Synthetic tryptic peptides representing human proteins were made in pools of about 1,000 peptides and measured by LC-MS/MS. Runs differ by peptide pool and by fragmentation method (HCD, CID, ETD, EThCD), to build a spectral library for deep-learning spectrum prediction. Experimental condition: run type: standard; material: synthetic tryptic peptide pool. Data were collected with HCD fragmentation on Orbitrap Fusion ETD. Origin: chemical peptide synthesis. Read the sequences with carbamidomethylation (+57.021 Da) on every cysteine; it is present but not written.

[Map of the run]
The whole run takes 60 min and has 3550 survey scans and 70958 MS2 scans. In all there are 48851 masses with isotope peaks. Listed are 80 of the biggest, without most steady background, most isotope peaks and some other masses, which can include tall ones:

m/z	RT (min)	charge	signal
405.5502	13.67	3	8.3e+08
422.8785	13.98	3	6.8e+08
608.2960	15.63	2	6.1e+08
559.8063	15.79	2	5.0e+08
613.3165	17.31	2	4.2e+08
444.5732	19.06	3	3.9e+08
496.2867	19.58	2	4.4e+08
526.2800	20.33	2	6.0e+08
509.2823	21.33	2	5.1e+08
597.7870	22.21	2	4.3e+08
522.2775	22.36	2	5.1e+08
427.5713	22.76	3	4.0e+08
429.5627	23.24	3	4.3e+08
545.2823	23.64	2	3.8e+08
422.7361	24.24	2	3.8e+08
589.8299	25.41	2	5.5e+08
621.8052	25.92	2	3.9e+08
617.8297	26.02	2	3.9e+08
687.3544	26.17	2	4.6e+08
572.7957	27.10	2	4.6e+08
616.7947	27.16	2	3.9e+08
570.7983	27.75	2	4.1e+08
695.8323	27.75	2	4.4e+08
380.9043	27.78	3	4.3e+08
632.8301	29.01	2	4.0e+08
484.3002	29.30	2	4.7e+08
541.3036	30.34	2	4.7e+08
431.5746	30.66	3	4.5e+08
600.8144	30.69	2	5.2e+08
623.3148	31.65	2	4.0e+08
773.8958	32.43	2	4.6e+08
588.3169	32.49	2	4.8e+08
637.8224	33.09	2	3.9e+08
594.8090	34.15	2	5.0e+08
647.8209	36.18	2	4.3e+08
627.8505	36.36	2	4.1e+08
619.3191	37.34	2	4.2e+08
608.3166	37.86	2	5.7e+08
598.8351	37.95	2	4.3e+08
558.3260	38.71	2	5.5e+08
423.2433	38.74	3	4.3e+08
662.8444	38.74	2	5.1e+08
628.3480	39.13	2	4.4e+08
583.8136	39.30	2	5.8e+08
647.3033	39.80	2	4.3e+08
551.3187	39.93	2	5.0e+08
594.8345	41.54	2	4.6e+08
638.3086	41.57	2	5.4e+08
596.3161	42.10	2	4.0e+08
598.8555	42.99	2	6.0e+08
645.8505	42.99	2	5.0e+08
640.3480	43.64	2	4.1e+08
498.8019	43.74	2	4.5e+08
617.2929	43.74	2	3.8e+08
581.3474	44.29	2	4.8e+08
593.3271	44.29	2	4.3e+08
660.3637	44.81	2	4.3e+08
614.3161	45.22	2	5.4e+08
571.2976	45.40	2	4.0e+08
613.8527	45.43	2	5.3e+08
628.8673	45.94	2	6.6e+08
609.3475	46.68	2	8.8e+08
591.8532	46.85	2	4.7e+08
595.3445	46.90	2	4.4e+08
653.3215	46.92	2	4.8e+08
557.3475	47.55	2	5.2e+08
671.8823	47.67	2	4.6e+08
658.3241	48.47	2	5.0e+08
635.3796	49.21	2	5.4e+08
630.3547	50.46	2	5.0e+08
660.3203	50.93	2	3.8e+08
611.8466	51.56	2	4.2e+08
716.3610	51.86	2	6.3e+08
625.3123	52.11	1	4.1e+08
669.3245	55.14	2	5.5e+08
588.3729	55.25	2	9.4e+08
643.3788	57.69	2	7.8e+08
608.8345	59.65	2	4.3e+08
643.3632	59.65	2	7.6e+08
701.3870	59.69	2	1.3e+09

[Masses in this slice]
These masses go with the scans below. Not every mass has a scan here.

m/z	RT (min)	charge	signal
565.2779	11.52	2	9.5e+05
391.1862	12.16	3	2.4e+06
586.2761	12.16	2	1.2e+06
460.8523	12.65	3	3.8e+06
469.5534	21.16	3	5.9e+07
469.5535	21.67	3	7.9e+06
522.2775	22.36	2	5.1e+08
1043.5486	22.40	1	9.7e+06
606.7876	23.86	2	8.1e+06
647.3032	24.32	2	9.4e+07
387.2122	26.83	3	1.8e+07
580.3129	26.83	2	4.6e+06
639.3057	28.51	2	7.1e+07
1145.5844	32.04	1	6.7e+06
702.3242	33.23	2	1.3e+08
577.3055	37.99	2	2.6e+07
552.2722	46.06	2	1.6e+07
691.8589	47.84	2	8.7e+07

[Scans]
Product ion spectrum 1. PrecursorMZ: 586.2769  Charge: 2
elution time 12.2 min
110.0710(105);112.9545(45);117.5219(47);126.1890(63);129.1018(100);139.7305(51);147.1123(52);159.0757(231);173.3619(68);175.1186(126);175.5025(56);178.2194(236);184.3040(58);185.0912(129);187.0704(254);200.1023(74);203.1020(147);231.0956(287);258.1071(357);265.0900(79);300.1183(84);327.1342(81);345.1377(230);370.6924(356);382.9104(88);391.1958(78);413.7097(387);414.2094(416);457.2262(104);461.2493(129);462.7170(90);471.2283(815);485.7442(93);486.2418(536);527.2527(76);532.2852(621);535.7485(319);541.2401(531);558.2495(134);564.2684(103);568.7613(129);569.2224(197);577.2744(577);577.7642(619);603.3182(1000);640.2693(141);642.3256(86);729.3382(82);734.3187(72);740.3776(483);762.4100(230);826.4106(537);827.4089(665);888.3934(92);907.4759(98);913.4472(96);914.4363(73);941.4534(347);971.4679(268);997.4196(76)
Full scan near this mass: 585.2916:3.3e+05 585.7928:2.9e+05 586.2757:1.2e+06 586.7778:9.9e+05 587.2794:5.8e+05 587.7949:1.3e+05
Peptide matches:
#1 TENSHAAQSAR	confident, 99%
Peak labels: 110.0710 immonium H | 159.0757 internal SA | 175.1186 y1 | 200.1023 internal AQ | 203.1020 a2 | 231.0956 b2 | 327.1342 b3-18 | 345.1377 b3 | 370.6924 y7^2+ | 414.2094 y8^2+ | 461.2493 y4 | 462.7170 y9-17^2+ | 471.2283 y9^2+ | 532.2852 y5 | 535.7485 y10^2+ | 541.2401 a5 | 569.2224 b5 | 577.2744 precursor-18^2+ | 577.7642 precursor-17^2+ | 603.3182 y6 | 640.2693 b6 | 740.3776 y7 | 827.4089 y8 | 941.4534 y9 | 997.4196 b10

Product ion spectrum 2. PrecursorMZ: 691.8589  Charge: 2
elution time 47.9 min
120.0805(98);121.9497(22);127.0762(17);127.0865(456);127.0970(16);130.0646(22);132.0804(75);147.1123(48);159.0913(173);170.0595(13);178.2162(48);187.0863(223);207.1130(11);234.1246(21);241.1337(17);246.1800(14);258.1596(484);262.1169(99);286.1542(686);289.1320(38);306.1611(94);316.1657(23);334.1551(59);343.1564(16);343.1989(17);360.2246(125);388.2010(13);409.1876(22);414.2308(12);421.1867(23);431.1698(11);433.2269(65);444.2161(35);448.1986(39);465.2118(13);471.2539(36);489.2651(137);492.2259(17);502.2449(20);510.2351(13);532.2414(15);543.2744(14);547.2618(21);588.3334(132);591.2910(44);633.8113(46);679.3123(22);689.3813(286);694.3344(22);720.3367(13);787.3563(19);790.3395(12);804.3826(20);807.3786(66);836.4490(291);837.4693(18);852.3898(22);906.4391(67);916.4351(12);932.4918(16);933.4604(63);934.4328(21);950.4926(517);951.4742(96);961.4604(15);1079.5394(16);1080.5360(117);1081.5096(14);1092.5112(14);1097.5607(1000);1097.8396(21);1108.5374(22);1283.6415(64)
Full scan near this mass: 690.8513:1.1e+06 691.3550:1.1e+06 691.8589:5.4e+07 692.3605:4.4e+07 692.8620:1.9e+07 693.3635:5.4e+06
Peptide matches:
#1 VWFNFTVENVK	confident, 99%
Peak labels: 120.0805 immonium F | 147.1123 y1 | 159.0913 immonium W | 234.1246 internal FN-28 | 246.1800 y2 | 258.1596 a2 | 262.1169 internal FN | 286.1542 b2 | 306.1611 internal WF-28 | 334.1551 internal WF | 343.1564 internal VEN | 343.1989 y3-17 | 360.2246 y3 | 409.1876 internal FNF | 433.2269 b3 | 448.1986 internal WFN | 471.2539 y4-18 | 489.2651 y4 | 510.2351 internal FNFT | 547.2618 b4 | 588.3334 y5 | 633.8113 y10-17^2+ | 689.3813 y6 | 694.3344 b5 | 836.4490 y7 | 933.4604 y8-17 | 950.4926 y8 | 1079.5394 y9-18 | 1080.5360 y9-17 | 1097.5607 y9 | 1283.6415 y10

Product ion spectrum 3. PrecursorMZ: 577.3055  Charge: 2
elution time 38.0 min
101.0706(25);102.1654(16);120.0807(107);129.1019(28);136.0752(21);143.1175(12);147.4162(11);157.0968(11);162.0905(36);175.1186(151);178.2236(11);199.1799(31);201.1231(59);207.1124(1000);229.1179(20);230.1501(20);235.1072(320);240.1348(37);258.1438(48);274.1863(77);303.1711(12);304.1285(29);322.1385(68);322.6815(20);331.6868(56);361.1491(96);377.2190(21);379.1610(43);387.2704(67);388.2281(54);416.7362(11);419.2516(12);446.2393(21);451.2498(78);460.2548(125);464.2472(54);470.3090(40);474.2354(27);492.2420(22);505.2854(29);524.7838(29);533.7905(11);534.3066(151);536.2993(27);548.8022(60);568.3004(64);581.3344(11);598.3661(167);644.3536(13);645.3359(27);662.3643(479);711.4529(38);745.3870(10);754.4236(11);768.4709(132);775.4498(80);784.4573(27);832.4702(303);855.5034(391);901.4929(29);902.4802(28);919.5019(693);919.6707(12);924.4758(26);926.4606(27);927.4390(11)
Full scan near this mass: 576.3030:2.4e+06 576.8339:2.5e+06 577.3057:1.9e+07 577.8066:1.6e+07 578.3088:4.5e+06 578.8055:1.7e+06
Peptide matches:
#1 SFSGIQM[Oxidation]LVR	confident, 99%
Peak labels: 101.0706 immonium Q | 120.0807 immonium F | 175.1186 y1 | 207.1124 a2 | 235.1072 b2 | 240.1348 internal SGI-18 | 258.1438 internal SGI | 274.1863 y2 | 304.1285 b3-18 | 322.1385 b3 | 331.6868 y5^2+ | 361.1491 b4-18 | 379.1610 b4 | 387.2704 y3 | 388.2281 y6^2+ | 416.7362 y7^2+ | 451.2498 y8-18^2+ | 460.2548 y8^2+ | 464.2472 a5 | 470.3090 y4-64 | 474.2354 b5-18 | 492.2420 b5 | 524.7838 y9-18^2+ | 533.7905 y9^2+ | 534.3066 y4 | 568.3004 precursor-18^2+ | 598.3661 y5-64 | 645.3359 y5-17 | 662.3643 y5 | 711.4529 y6-64 | 768.4709 y7-64 | 775.4498 y6 | 832.4702 y7 | 855.5034 y8-64 | 901.4929 y8-18 | 902.4802 y8-17 | 919.5019 y8

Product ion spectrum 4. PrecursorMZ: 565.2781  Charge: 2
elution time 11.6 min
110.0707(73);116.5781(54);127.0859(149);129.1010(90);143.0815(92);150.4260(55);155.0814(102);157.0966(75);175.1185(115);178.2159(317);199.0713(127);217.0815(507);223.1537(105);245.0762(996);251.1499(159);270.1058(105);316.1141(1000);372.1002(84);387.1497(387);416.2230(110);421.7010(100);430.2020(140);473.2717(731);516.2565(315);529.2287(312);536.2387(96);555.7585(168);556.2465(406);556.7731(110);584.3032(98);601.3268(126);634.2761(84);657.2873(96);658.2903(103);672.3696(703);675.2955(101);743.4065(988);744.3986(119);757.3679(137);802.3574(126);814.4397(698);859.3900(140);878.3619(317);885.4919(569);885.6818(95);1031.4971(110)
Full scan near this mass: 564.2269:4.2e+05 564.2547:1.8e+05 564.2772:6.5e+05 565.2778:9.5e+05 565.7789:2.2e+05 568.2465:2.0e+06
Peptide matches:
#1 EEGGLDLPSGR	possible, 50%
Peak labels: 175.1185 y1 | 316.1141 b3 | 416.2230 y4 | 556.7731 precursor-17^2+ | 814.4397 y8

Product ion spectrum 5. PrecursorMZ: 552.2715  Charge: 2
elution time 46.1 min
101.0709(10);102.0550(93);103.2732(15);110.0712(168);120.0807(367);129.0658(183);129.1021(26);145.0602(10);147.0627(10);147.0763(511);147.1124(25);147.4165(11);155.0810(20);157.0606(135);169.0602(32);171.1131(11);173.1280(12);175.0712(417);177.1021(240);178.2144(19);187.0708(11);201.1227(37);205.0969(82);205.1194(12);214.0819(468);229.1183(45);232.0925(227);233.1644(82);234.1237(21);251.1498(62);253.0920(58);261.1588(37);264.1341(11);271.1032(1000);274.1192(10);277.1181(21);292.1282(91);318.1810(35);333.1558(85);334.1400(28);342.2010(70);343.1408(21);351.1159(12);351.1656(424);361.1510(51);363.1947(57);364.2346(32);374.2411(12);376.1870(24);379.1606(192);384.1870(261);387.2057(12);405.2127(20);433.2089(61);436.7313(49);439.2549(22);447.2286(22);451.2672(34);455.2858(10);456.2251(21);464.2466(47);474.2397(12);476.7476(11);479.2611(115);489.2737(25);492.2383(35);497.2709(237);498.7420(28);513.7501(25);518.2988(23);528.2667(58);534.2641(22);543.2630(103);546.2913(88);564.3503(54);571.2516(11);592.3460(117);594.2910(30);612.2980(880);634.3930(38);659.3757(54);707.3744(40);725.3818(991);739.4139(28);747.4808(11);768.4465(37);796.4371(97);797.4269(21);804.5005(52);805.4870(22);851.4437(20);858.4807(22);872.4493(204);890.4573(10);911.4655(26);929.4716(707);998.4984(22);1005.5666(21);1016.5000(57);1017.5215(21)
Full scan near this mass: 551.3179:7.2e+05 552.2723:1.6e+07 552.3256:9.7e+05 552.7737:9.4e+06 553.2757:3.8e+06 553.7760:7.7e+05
Peptide matches:
#1 SSGFIDLLHD	confident, 99%
Peak labels: 110.0712 immonium H | 120.0807 immonium F | 145.0602 internal SG | 147.0763 a2 | 157.0606 b2-18 | 175.0712 b2 | 177.1021 internal GF-28 | 201.1227 internal ID-28 | 205.0969 internal GF | 214.0819 b3-18 | 229.1183 internal ID | 232.0925 b3 | 233.1644 internal FI-28 | 251.1498 internal LH | 253.0920 y2-18 | 261.1588 internal FI | 271.1032 y2 | 274.1192 internal SGF-18 | 292.1282 internal SGF | 318.1810 internal GFI | 342.2010 internal IDL | 351.1656 a4 | 361.1510 b4-18 | 363.1947 y6^2+ | 364.2346 internal LLH | 376.1870 internal FID | 379.1606 b4 | 384.1870 y3 | 405.2127 internal SGFI | 433.2089 internal GFID | 436.7313 y7^2+ | 455.2858 internal IDLL | 476.7476 b9-18^2+ | 479.2611 y4-18 | 489.2737 internal FIDL | 497.2709 y4 | 543.2630 precursor-18^2+ | 594.2910 y5-18 | 612.2980 y5 | 707.3744 y6-18 | 725.3818 y6 | 872.4493 y7 | 911.4655 y8-18 | 929.4716 y8 | 998.4984 y9-18 | 1016.5000 y9

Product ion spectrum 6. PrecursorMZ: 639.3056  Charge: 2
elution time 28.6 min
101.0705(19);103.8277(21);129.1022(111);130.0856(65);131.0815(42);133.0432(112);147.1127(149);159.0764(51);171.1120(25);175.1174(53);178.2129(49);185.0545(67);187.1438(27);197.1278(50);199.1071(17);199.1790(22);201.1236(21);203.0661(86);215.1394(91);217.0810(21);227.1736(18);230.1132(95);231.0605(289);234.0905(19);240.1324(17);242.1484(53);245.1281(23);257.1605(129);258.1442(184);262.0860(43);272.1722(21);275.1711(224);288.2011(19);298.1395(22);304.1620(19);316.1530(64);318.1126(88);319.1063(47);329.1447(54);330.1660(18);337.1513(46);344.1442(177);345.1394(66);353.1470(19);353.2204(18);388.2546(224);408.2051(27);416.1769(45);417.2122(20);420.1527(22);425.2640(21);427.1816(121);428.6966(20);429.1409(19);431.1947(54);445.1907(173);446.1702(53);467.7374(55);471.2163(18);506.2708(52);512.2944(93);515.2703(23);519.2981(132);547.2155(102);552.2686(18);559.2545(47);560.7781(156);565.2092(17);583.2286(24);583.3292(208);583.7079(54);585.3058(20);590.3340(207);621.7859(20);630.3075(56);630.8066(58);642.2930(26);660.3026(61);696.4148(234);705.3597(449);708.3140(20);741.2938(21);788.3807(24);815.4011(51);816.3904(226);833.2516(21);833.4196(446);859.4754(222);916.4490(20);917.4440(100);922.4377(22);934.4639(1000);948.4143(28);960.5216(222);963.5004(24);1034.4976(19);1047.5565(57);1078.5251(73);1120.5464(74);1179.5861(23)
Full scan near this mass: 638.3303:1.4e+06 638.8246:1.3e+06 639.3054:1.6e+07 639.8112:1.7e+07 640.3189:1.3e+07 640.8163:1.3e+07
Peptide matches:
#1 DDITQDAMIQK	confident, 99%
Peak labels: 101.0705 immonium Q | 129.1022 y1-18 | 130.0856 y1-17 | 147.1127 y1 | 187.1438 internal IT-28 | 197.1278 internal IT-18 | 203.0661 a2 | 215.1394 internal IT | 230.1132 internal TQ | 231.0605 b2 | 242.1484 internal IQ | 245.1281 internal MI | 257.1605 y2-18 | 258.1442 y2-17 | 275.1711 y2 | 316.1530 a3 | 318.1126 internal DAM | 330.1660 internal DIT | 344.1442 b3 | 345.1394 internal TQD | 388.2546 y3 | 408.2051 y7-18^2+ | 416.1769 internal TQDA | 417.2122 y7^2+ | 427.1816 b4-18 | 431.1947 internal DAMI | 445.1907 b4 | 446.1702 internal QDAM | 467.7374 y8^2+ | 515.2703 y9-18^2+ | 519.2981 y4 | 590.3340 y5 | 630.3075 precursor-18^2+ | 630.8066 precursor-18^2+ 13C | 705.3597 y6 | 815.4011 y7-18 | 816.3904 y7-17 | 833.4196 y7 | 916.4490 y8-18 | 917.4440 y8-17 | 934.4639 y8 | 1047.5565 y9
Likely interfering peptide: SACTYLASHLR, charge 2, m/z 639.82; its peaks: 159.0764 b2 | 175.1174 y1 | 288.2011 y2 | 319.1063 b3 | 420.1527 b4 | 425.2640 y3 | 512.2944 y4 | 583.3292 y5 | 696.4148 y6 | 859.4754 y7 | 960.5216 y8 | 1120.5464 y9

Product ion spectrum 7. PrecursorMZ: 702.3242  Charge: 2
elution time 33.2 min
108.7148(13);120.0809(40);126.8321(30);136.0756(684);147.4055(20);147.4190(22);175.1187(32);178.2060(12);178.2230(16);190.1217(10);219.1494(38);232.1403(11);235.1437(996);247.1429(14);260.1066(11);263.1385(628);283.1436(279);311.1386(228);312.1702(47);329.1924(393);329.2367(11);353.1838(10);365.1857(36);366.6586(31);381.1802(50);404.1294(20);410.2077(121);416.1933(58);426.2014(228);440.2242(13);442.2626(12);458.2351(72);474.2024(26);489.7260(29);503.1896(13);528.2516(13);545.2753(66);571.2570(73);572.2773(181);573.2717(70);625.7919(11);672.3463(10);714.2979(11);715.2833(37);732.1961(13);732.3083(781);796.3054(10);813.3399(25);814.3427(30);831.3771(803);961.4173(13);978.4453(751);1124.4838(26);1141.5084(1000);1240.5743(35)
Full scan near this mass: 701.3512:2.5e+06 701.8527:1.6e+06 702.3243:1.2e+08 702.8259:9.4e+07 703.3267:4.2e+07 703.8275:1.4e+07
Peptide matches:
#1 YVYFVCNEPGR	confident, 99%
Peak labels: 120.0809 immonium F | 136.0756 immonium Y | 175.1187 y1 | 219.1494 internal FV-28 | 232.1403 y2 | 235.1437 a2 | 247.1429 internal FV | 260.1066 internal VC | 263.1385 b2 | 283.1436 internal YF-28 | 311.1386 internal YF | 312.1702 y3-17 | 329.1924 y3 | 366.6586 y6^2+ | 404.1294 internal CNE | 410.2077 internal VYF | 416.1933 y7^2+ | 426.2014 b3 | 440.2242 y4-18 | 458.2351 y4 | 489.7260 y8^2+ | 503.1896 internal VCNE | 545.2753 a4 | 571.2570 y9^2+ | 572.2773 y5 | 573.2717 b4 | 714.2979 y6-18 | 715.2833 y6-17 | 732.3083 y6 | 831.3771 y7 | 961.4173 y8-17 | 978.4453 y8 | 1124.4838 y9-17 | 1141.5084 y9 | 1240.5743 y10

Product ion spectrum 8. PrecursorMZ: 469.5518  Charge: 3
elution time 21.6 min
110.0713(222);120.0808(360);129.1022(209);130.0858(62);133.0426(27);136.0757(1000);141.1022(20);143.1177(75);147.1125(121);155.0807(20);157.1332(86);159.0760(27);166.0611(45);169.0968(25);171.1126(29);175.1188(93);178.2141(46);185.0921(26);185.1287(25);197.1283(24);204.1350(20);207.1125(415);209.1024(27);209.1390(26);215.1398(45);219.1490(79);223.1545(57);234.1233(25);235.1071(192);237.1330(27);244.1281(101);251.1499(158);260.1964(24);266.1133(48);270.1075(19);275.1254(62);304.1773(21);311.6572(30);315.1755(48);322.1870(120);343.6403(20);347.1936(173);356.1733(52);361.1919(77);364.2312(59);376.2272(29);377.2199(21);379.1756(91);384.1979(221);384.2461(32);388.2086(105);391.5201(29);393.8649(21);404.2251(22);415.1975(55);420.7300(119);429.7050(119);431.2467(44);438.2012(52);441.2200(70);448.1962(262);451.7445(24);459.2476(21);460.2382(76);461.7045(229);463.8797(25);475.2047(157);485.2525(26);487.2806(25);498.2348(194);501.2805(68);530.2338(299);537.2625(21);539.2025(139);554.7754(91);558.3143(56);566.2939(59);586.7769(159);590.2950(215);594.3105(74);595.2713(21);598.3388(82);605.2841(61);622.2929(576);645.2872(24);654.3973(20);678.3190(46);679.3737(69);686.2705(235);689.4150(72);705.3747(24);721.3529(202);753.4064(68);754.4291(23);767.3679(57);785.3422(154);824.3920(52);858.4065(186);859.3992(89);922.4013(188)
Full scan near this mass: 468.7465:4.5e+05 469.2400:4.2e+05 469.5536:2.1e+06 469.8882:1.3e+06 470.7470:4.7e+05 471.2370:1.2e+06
Peptide matches:
#1 YALHHVFCGM[Oxidation]R	confident, 99%
Peak labels: 110.0713 immonium H | 120.0808 immonium F | 133.0426 immonium C(cam) | 136.0757 immonium Y | 157.1332 internal AL-28 | 175.1188 y1 | 185.1287 internal AL | 207.1125 a2 | 209.1390 internal HV-28 | 223.1545 internal LH-28 | 234.1233 b4-18^2+ | 235.1071 b2 | 237.1330 internal HV | 251.1499 internal LH | 270.1075 y4^2+ | 275.1254 internal HH | 311.6572 b5^2+ | 315.1755 y3-64 | 322.1870 internal ALH | 343.6403 y5^2+ | 361.1919 b6^2+ | 379.1756 y3 | 384.1979 internal HVF | 388.2086 internal LHH | 391.5201 y9^3+ | 415.1975 y10^3+ | 429.7050 y7-64^2+ | 459.2476 internal ALHH | 461.7045 y7^2+ | 463.8797 precursor-17^3+ | 475.2047 y4-64 | 485.2525 b4 | 487.2806 internal LHHV | 498.2348 y8-64^2+ | 530.2338 y8^2+ | 539.2025 y4 | 554.7754 y9-64^2+ | 586.7769 y9^2+ | 686.2705 y5 | 721.3529 y6-64 | 785.3422 y6 | 858.4065 y7-64 | 859.3992 y7-64 13C | 922.4013 y7

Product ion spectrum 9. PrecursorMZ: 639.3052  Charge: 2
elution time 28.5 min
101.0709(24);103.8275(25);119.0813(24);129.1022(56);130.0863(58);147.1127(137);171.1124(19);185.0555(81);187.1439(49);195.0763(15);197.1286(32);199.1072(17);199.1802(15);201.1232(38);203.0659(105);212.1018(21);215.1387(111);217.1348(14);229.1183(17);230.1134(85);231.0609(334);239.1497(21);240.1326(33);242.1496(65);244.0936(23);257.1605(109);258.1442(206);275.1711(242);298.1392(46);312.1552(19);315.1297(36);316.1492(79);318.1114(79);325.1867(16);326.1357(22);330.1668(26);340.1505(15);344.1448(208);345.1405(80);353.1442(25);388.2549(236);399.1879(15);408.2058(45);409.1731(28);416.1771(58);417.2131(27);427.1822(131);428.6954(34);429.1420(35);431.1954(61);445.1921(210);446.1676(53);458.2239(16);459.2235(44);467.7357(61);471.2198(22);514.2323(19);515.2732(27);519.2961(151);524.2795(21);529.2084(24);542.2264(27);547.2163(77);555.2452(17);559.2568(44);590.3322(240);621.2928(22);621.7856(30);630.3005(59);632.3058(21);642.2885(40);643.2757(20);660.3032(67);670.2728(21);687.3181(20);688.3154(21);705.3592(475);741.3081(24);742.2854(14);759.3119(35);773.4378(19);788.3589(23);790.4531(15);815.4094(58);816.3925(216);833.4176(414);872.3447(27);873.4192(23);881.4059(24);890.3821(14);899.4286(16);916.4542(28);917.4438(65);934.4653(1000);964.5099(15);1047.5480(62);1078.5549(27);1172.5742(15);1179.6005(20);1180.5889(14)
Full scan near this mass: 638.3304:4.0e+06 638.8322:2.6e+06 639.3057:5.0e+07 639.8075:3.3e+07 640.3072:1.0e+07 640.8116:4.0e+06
Same precursor as scan 6 and at about the same time. The peaks in common include scan 6's y4, y5, y6, y7, y7^2+, y8, y8^2+ and y9.
Peptide matches:
#1 DDITQDAMIQK	confident, 99%
Peak labels: 101.0709 immonium Q | 129.1022 y1-18 | 130.0863 y1-17 | 147.1127 y1 | 187.1439 internal IT-28 | 197.1286 internal IT-18 | 201.1232 internal DI-28 | 203.0659 a2 | 212.1018 internal TQ-18 | 215.1387 internal IT | 229.1183 internal DI | 230.1134 internal TQ | 231.0609 b2 | 242.1496 internal IQ | 244.0936 internal QD | 257.1605 y2-18 | 258.1442 y2-17 | 275.1711 y2 | 312.1552 internal DIT-18 | 315.1297 internal QDA | 316.1492 a3 | 318.1114 internal DAM | 326.1357 b3-18 | 330.1668 internal DIT | 344.1448 b3 | 345.1405 internal TQD | 388.2549 y3 | 408.2058 y7-18^2+ | 416.1771 internal TQDA | 417.2131 y7^2+ | 427.1822 b4-18 | 431.1954 internal DAMI | 445.1921 b4 | 446.1676 internal QDAM | 458.2239 internal DITQ | 459.2235 y8-17^2+ | 467.7357 y8^2+ | 515.2732 y9-18^2+ | 519.2961 y4 | 524.2795 y9^2+ | 555.2452 b5-18 | 590.3322 y5 | 630.3005 precursor-18^2+ | 670.2728 b6-18 | 705.3592 y6 | 741.3081 b7-18 | 742.2854 b7-17 | 759.3119 b7 | 815.4094 y7-18 | 816.3925 y7-17 | 833.4176 y7 | 872.3447 b8-18 | 916.4542 y8-18 | 917.4438 y8-17 | 934.4653 y8 | 1047.5480 y9

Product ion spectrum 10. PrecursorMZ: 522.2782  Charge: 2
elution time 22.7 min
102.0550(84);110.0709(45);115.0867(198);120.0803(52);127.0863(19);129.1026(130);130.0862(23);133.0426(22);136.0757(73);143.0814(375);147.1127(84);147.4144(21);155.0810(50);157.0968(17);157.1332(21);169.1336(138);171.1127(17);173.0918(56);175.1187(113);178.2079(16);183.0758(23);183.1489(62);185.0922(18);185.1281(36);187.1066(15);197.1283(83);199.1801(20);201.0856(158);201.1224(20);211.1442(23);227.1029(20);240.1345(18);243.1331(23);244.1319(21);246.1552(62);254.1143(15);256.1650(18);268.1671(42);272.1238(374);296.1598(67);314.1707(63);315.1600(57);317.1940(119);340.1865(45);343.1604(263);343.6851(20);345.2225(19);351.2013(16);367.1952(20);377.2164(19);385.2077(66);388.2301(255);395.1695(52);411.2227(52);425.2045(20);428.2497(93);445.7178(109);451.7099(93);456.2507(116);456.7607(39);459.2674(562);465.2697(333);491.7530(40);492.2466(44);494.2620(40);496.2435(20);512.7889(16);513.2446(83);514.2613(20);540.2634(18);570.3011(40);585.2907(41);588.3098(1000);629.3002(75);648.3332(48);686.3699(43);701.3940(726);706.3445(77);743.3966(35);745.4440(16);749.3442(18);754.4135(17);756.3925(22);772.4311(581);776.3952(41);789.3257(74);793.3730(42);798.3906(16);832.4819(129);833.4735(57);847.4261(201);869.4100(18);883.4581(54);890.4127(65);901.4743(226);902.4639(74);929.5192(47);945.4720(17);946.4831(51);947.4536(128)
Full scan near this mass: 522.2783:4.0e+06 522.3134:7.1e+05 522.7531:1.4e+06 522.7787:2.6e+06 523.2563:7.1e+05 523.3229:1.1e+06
Peptide matches:
#1 AAEALEAAAAR	confident, 99%
Peak labels: 102.0550 immonium E | 115.0867 a2 | 143.0814 b2 | 157.1332 internal AL-28 | 173.0918 internal AE-28 | 175.1187 y1 | 183.0758 internal AE-18 | 185.1281 internal AL | 201.0856 internal AE | 243.1331 internal LE | 244.1319 a3 | 246.1552 y2 | 254.1143 b3-18 | 272.1238 b3 | 296.1598 internal EAL-18 | 314.1707 internal EAL | 317.1940 y3 | 343.1604 b4 | 351.2013 y7^2+ | 385.2077 internal AEAL | 388.2301 y4 | 459.2674 y5 | 570.3011 y6-18 | 585.2907 b6 | 588.3098 y6 | 701.3940 y7 | 754.4135 y8-18 | 772.4311 y8 | 883.4581 y9-18 | 901.4743 y9 | 902.4639 y9 13C

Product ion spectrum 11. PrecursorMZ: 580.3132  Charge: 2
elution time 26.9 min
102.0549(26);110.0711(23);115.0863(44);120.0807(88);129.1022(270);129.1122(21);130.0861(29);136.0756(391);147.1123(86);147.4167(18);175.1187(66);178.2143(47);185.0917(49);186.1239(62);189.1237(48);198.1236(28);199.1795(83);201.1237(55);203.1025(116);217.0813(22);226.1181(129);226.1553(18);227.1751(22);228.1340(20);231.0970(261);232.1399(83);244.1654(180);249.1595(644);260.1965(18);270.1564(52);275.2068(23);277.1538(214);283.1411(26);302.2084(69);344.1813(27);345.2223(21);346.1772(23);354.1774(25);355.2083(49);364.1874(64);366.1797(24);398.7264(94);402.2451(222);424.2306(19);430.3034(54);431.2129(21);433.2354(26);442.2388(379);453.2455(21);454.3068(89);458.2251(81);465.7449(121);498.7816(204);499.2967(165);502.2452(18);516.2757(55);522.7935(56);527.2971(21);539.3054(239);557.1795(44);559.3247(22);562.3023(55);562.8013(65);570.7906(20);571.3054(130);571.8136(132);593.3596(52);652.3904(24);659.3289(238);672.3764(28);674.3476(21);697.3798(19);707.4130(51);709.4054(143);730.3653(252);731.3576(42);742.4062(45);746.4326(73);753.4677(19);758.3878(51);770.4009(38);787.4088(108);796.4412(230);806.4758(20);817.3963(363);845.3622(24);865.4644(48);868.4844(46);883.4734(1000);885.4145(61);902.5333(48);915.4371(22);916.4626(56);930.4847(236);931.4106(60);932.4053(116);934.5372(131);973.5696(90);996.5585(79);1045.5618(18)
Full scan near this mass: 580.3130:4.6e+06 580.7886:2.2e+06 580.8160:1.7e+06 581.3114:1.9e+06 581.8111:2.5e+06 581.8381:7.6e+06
Peptide matches:
#1 YLSSGLHGLGR	confident, 99%
Peak labels: 110.0711 immonium H | 129.1122 immonium R | 136.0756 immonium Y | 175.1187 y1 | 201.1237 internal LS | 228.1340 internal GLG | 232.1399 y2 | 249.1595 a2 | 270.1564 y5^2+ | 277.1538 b2 | 345.2223 y3 | 346.1772 b3-18 | 355.2083 y7^2+ | 364.1874 b3 | 398.7264 y8^2+ | 402.2451 y4 | 433.2354 y9-18^2+ | 442.2388 y9^2+ | 498.7816 y10^2+ | 539.3054 y5 | 571.3054 precursor-18^2+ | 571.8136 precursor-18^2+ 13C | 652.3904 y6 | 709.4054 y7 | 758.3878 b7 | 796.4412 y8 | 865.4644 y9-18 | 883.4734 y9 | 996.5585 y10

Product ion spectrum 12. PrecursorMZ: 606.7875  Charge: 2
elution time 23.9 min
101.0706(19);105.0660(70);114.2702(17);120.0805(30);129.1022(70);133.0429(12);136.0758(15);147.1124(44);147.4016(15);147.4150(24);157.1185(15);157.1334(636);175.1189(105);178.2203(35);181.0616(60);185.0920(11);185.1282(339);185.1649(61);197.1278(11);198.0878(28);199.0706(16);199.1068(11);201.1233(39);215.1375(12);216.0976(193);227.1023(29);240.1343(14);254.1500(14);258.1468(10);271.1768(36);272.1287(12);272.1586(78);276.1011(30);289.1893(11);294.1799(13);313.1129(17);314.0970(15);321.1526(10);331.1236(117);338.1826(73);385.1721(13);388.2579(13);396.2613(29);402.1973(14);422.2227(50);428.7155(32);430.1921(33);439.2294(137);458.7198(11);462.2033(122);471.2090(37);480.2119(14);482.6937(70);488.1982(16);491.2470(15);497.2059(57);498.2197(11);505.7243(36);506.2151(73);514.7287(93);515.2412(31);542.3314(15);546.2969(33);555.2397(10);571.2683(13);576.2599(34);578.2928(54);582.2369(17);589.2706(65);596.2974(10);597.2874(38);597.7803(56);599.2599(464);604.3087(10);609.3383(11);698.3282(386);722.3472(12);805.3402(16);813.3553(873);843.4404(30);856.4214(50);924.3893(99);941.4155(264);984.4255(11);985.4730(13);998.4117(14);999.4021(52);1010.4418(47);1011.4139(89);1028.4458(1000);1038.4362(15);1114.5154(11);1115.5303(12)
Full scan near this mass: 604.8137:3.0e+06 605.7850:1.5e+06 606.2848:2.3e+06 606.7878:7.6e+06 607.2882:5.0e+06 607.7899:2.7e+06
Peptide matches:
#1 ALSQDVCTYR	confident, 99%
Peak labels: 101.0706 immonium Q | 133.0429 immonium C(cam) | 136.0758 immonium Y | 157.1334 a2 | 175.1189 y1 | 185.1282 b2 | 198.0878 internal SQ-18 | 201.1233 internal LS | 216.0976 internal SQ | 254.1500 b3-18 | 272.1586 b3 | 313.1129 internal SQD-18 | 321.1526 y2-17 | 331.1236 internal SQD | 338.1826 y2 | 430.1921 internal SQDV | 439.2294 y3 | 462.2033 y7-18^2+ | 471.2090 y7^2+ | 498.2197 b5-17 | 505.7243 y8-18^2+ | 506.2151 y8-17^2+ | 514.7287 y8^2+ | 515.2412 b5 | 571.2683 y9^2+ | 582.2369 y4-17 | 596.2974 b6-18 | 597.2874 b6-17 | 597.7803 precursor-18^2+ | 599.2599 y4 | 698.3282 y5 | 813.3553 y6 | 924.3893 y7-17 | 941.4155 y7 | 1010.4418 y8-18 | 1011.4139 y8-17 | 1028.4458 y8

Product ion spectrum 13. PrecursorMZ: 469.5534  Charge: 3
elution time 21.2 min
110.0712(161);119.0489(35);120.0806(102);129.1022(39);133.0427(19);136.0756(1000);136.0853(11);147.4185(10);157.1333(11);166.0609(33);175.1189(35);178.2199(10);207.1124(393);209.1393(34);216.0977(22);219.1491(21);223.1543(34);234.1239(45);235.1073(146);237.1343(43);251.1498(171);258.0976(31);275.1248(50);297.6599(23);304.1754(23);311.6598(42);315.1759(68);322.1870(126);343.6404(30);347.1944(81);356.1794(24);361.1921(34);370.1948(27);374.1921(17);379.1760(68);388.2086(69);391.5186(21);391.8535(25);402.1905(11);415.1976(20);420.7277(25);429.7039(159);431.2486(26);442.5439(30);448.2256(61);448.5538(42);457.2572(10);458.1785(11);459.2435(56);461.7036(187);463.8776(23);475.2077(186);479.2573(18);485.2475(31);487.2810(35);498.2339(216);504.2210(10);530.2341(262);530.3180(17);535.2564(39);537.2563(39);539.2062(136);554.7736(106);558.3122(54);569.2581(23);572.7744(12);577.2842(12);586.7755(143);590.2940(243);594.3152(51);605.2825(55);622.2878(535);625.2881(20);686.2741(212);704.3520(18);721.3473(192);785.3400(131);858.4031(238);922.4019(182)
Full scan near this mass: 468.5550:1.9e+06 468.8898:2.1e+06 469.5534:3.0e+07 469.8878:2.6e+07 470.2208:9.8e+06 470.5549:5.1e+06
Same precursor as scan 8 and at about the same time. The peaks in common include that scan's y5^2+, y6, y7, y7^2+, y8^2+, y9^2+, y9^3+ and y10^3+.
Peptide matches:
#1 YALHHVFCGM[Oxidation]R	confident, 99%
Peak labels: 110.0712 immonium H | 120.0806 immonium F | 133.0427 immonium C(cam) | 136.0756 immonium Y | 175.1189 y1 | 207.1124 a2 | 209.1393 internal HV-28 | 223.1543 internal LH-28 | 234.1239 b4-18^2+ | 235.1073 b2 | 237.1343 internal HV | 251.1498 internal LH | 275.1248 internal HH | 311.6598 b5^2+ | 315.1759 y3-64 | 322.1870 internal ALH | 343.6404 y5^2+ | 361.1921 b6^2+ | 374.1921 internal HHV | 379.1760 y3 | 388.2086 internal LHH | 391.5186 y9^3+ | 391.8535 y9^3+ 13C | 415.1976 y10^3+ | 429.7039 y7-64^2+ | 448.2256 precursor-64^3+ | 448.5538 precursor-64^3+ 13C | 457.2572 a4 | 459.2435 internal ALHH | 461.7036 y7^2+ | 463.8776 precursor-17^3+ | 475.2077 y4-64 | 485.2475 b4 | 487.2810 internal LHHV | 498.2339 y8-64^2+ | 530.2341 y8^2+ | 539.2062 y4 | 554.7736 y9-64^2+ | 586.7755 y9^2+ | 686.2741 y5 | 721.3473 y6-64 | 785.3400 y6 | 858.4031 y7-64 | 922.4019 y7

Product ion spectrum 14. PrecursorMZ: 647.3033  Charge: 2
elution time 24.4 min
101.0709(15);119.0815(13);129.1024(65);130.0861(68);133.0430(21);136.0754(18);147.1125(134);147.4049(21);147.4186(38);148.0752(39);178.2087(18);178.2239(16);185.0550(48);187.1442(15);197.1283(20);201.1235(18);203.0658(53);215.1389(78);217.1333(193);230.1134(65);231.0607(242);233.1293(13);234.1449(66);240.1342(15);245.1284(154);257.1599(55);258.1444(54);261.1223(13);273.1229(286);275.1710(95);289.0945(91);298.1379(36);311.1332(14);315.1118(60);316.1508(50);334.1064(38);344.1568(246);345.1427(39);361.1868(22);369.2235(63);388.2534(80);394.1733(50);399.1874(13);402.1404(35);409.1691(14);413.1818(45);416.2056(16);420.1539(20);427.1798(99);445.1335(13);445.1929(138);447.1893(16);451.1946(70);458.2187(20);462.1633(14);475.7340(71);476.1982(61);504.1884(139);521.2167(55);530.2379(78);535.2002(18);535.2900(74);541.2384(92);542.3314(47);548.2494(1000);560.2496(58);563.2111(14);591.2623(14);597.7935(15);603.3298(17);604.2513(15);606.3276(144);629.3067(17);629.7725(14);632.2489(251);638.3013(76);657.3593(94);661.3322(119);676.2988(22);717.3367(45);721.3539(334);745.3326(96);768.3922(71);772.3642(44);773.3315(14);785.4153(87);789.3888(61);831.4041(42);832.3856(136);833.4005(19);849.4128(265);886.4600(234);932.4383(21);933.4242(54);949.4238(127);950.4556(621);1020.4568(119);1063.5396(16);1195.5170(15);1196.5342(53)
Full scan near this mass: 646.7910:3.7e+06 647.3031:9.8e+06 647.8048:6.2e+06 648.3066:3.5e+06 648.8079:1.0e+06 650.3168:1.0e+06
Relative to scan 6, the neutral mass is about 16.00 Da heavier. Shared peaks include that scan's b2, b4, y1, y2 and y3. Shifted by that mass: scan 6's y4 to 535.2900, y5 to 606.3276, y6 to 721.3539, y7 to 849.4128, y8 to 950.4556.
Peptide matches:
#1 DDITQDAM[Oxidation]IQK	confident, 99%
Peak labels: 101.0709 immonium Q | 129.1024 y1-18 | 130.0861 y1-17 | 147.1125 y1 | 203.0658 a2 | 231.0607 b2 | 257.1599 y2-18 | 258.1444 y2-17 | 275.1710 y2 | 316.1508 a3 | 334.1064 internal DAM[Oxidation] | 345.1427 internal TQD | 388.2534 y3 | 416.2056 y7-18^2+ | 427.1798 b4-18 | 445.1929 b4 | 447.1893 internal DAM[Oxidation]I | 458.2187 internal DITQ | 462.1633 internal QDAM[Oxidation] | 475.7340 y8^2+ | 535.2900 y4 | 542.3314 y5-64 | 606.3276 y5 | 638.3013 precursor-18^2+ | 657.3593 y6-64 | 721.3539 y6 | 785.4153 y7-64 | 831.4041 y7-18 | 832.3856 y7-17 | 833.4005 y7-17 13C | 849.4128 y7 | 886.4600 y8-64 | 950.4556 y8 | 1063.5396 y9

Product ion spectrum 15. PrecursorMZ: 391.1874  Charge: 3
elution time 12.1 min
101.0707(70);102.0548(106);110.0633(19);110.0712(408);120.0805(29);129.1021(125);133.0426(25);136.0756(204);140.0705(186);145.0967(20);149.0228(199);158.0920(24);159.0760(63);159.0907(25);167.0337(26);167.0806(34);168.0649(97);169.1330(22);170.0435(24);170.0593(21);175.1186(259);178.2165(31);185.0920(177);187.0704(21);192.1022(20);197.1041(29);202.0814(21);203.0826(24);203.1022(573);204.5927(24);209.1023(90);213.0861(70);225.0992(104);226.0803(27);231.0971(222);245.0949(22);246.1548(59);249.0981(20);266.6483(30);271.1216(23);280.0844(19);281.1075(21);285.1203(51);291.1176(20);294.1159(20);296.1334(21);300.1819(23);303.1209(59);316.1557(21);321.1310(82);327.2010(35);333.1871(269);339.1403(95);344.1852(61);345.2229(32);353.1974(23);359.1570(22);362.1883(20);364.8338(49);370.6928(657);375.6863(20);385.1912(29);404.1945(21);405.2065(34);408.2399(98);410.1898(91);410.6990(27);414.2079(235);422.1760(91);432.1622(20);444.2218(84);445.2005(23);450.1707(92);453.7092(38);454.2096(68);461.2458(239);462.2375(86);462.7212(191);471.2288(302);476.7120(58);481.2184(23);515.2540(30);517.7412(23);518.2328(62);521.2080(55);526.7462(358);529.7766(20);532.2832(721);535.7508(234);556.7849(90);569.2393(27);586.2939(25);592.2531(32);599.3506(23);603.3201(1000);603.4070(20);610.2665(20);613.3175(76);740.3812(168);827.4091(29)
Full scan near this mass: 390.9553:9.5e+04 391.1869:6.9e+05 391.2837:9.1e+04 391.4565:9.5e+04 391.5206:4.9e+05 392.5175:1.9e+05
Same neutral mass as scan 1, at another charge and at about the same time. Recurring here: that scan's y5, y6, y7, y7^2+, y8, y8^2+, y9^2+ and y10^2+.
Peptide matches:
#1 TENSHAAQSAR	confident, 99%
Peak labels: 101.0707 immonium Q | 102.0548 immonium E | 110.0712 immonium H | 158.0920 y1-17 | 159.0760 internal SA | 175.1186 y1 | 197.1041 internal SH-28 | 202.0814 internal NS | 203.1022 a2 | 209.1023 internal HA | 213.0861 b2-18 | 225.0992 internal SH | 231.0971 b2 | 246.1548 y2 | 266.6483 y5^2+ | 285.1203 b5^2+ | 296.1334 internal SHA | 321.1310 internal NSH-18 | 333.1871 y3 | 339.1403 internal NSH | 370.6928 y7^2+ | 405.2065 y8-18^2+ | 414.2079 y8^2+ | 444.2218 y4-17 | 461.2458 y4 | 462.7212 y9-17^2+ | 471.2288 y9^2+ | 515.2540 y5-17 | 526.7462 y10-18^2+ | 532.2832 y5 | 535.7508 y10^2+ | 586.2939 y6-17 | 603.3201 y6 | 740.3812 y7 | 827.4091 y8

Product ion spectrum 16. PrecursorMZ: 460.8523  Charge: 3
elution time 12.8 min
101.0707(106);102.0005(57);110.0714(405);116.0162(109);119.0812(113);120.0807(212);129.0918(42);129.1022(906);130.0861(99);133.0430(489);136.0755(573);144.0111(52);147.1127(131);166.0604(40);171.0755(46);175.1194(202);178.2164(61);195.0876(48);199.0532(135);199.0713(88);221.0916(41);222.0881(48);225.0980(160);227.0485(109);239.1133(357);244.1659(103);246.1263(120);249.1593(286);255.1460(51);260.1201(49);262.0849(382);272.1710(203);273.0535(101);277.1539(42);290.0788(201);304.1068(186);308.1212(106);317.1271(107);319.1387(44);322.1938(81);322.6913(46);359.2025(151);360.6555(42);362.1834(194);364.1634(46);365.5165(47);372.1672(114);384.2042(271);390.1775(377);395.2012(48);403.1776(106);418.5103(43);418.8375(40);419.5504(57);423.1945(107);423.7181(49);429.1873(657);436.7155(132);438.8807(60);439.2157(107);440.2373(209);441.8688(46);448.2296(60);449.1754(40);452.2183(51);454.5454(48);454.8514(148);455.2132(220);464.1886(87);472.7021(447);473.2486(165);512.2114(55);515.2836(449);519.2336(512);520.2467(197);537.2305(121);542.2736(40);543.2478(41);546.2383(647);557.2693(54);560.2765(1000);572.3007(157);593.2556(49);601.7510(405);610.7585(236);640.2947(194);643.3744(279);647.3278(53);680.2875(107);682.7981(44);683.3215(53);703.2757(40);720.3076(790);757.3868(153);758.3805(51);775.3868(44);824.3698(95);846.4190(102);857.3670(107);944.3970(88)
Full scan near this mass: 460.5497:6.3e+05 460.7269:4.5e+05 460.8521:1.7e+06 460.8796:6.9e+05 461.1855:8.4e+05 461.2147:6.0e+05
Peptide matches:
#1 CEFSHCSNSPR	confident, 99%
Peak labels: 110.0714 immonium H | 120.0807 immonium F | 133.0430 a1 | 175.1194 y1 | 225.0980 internal SH | 255.1460 y2-17 | 262.0849 a2 | 272.1710 y2 | 290.0788 b2 | 359.2025 y3 | 360.6555 y6^2+ | 372.1672 internal FSH | 429.1873 y7^2+ | 454.8514 precursor-18^3+ | 464.1886 y8-17^2+ | 472.7021 y8^2+ | 473.2486 y4 | 537.2305 y9-18^2+ | 543.2478 y5-17 | 546.2383 y9^2+ | 560.2765 y5 | 601.7510 y10-18^2+ | 610.7585 y10^2+ | 703.2757 y6-17 | 720.3076 y6 | 857.3670 y7 | 944.3970 y8
Likely interfering peptide: TCCIAQKPSCR, charge 3, m/z 460.88; its peaks: 519.2336 y4 | 647.3278 y5 | 775.3868 y6 | 846.4190 y7

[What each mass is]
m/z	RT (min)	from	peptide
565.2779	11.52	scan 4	EEGGLDLPSGR (uncertain)
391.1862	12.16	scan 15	TENSHAAQSAR
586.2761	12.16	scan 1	TENSHAAQSAR
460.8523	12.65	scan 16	CEFSHCSNSPR
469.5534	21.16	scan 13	YALHHVFCGM[Oxidation]R
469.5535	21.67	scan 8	YALHHVFCGM[Oxidation]R
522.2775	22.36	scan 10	AAEALEAAAAR
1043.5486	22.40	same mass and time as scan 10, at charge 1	AAEALEAAAAR
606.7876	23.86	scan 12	ALSQDVCTYR
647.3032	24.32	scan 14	DDITQDAM[Oxidation]IQK
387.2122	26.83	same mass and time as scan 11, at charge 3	YLSSGLHGLGR
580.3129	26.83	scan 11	YLSSGLHGLGR
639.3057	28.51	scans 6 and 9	DDITQDAMIQK
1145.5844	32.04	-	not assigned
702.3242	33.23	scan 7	YVYFVCNEPGR
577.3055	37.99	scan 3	SFSGIQM[Oxidation]LVR
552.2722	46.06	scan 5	SSGFIDLLHD
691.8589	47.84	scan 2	VWFNFTVENVK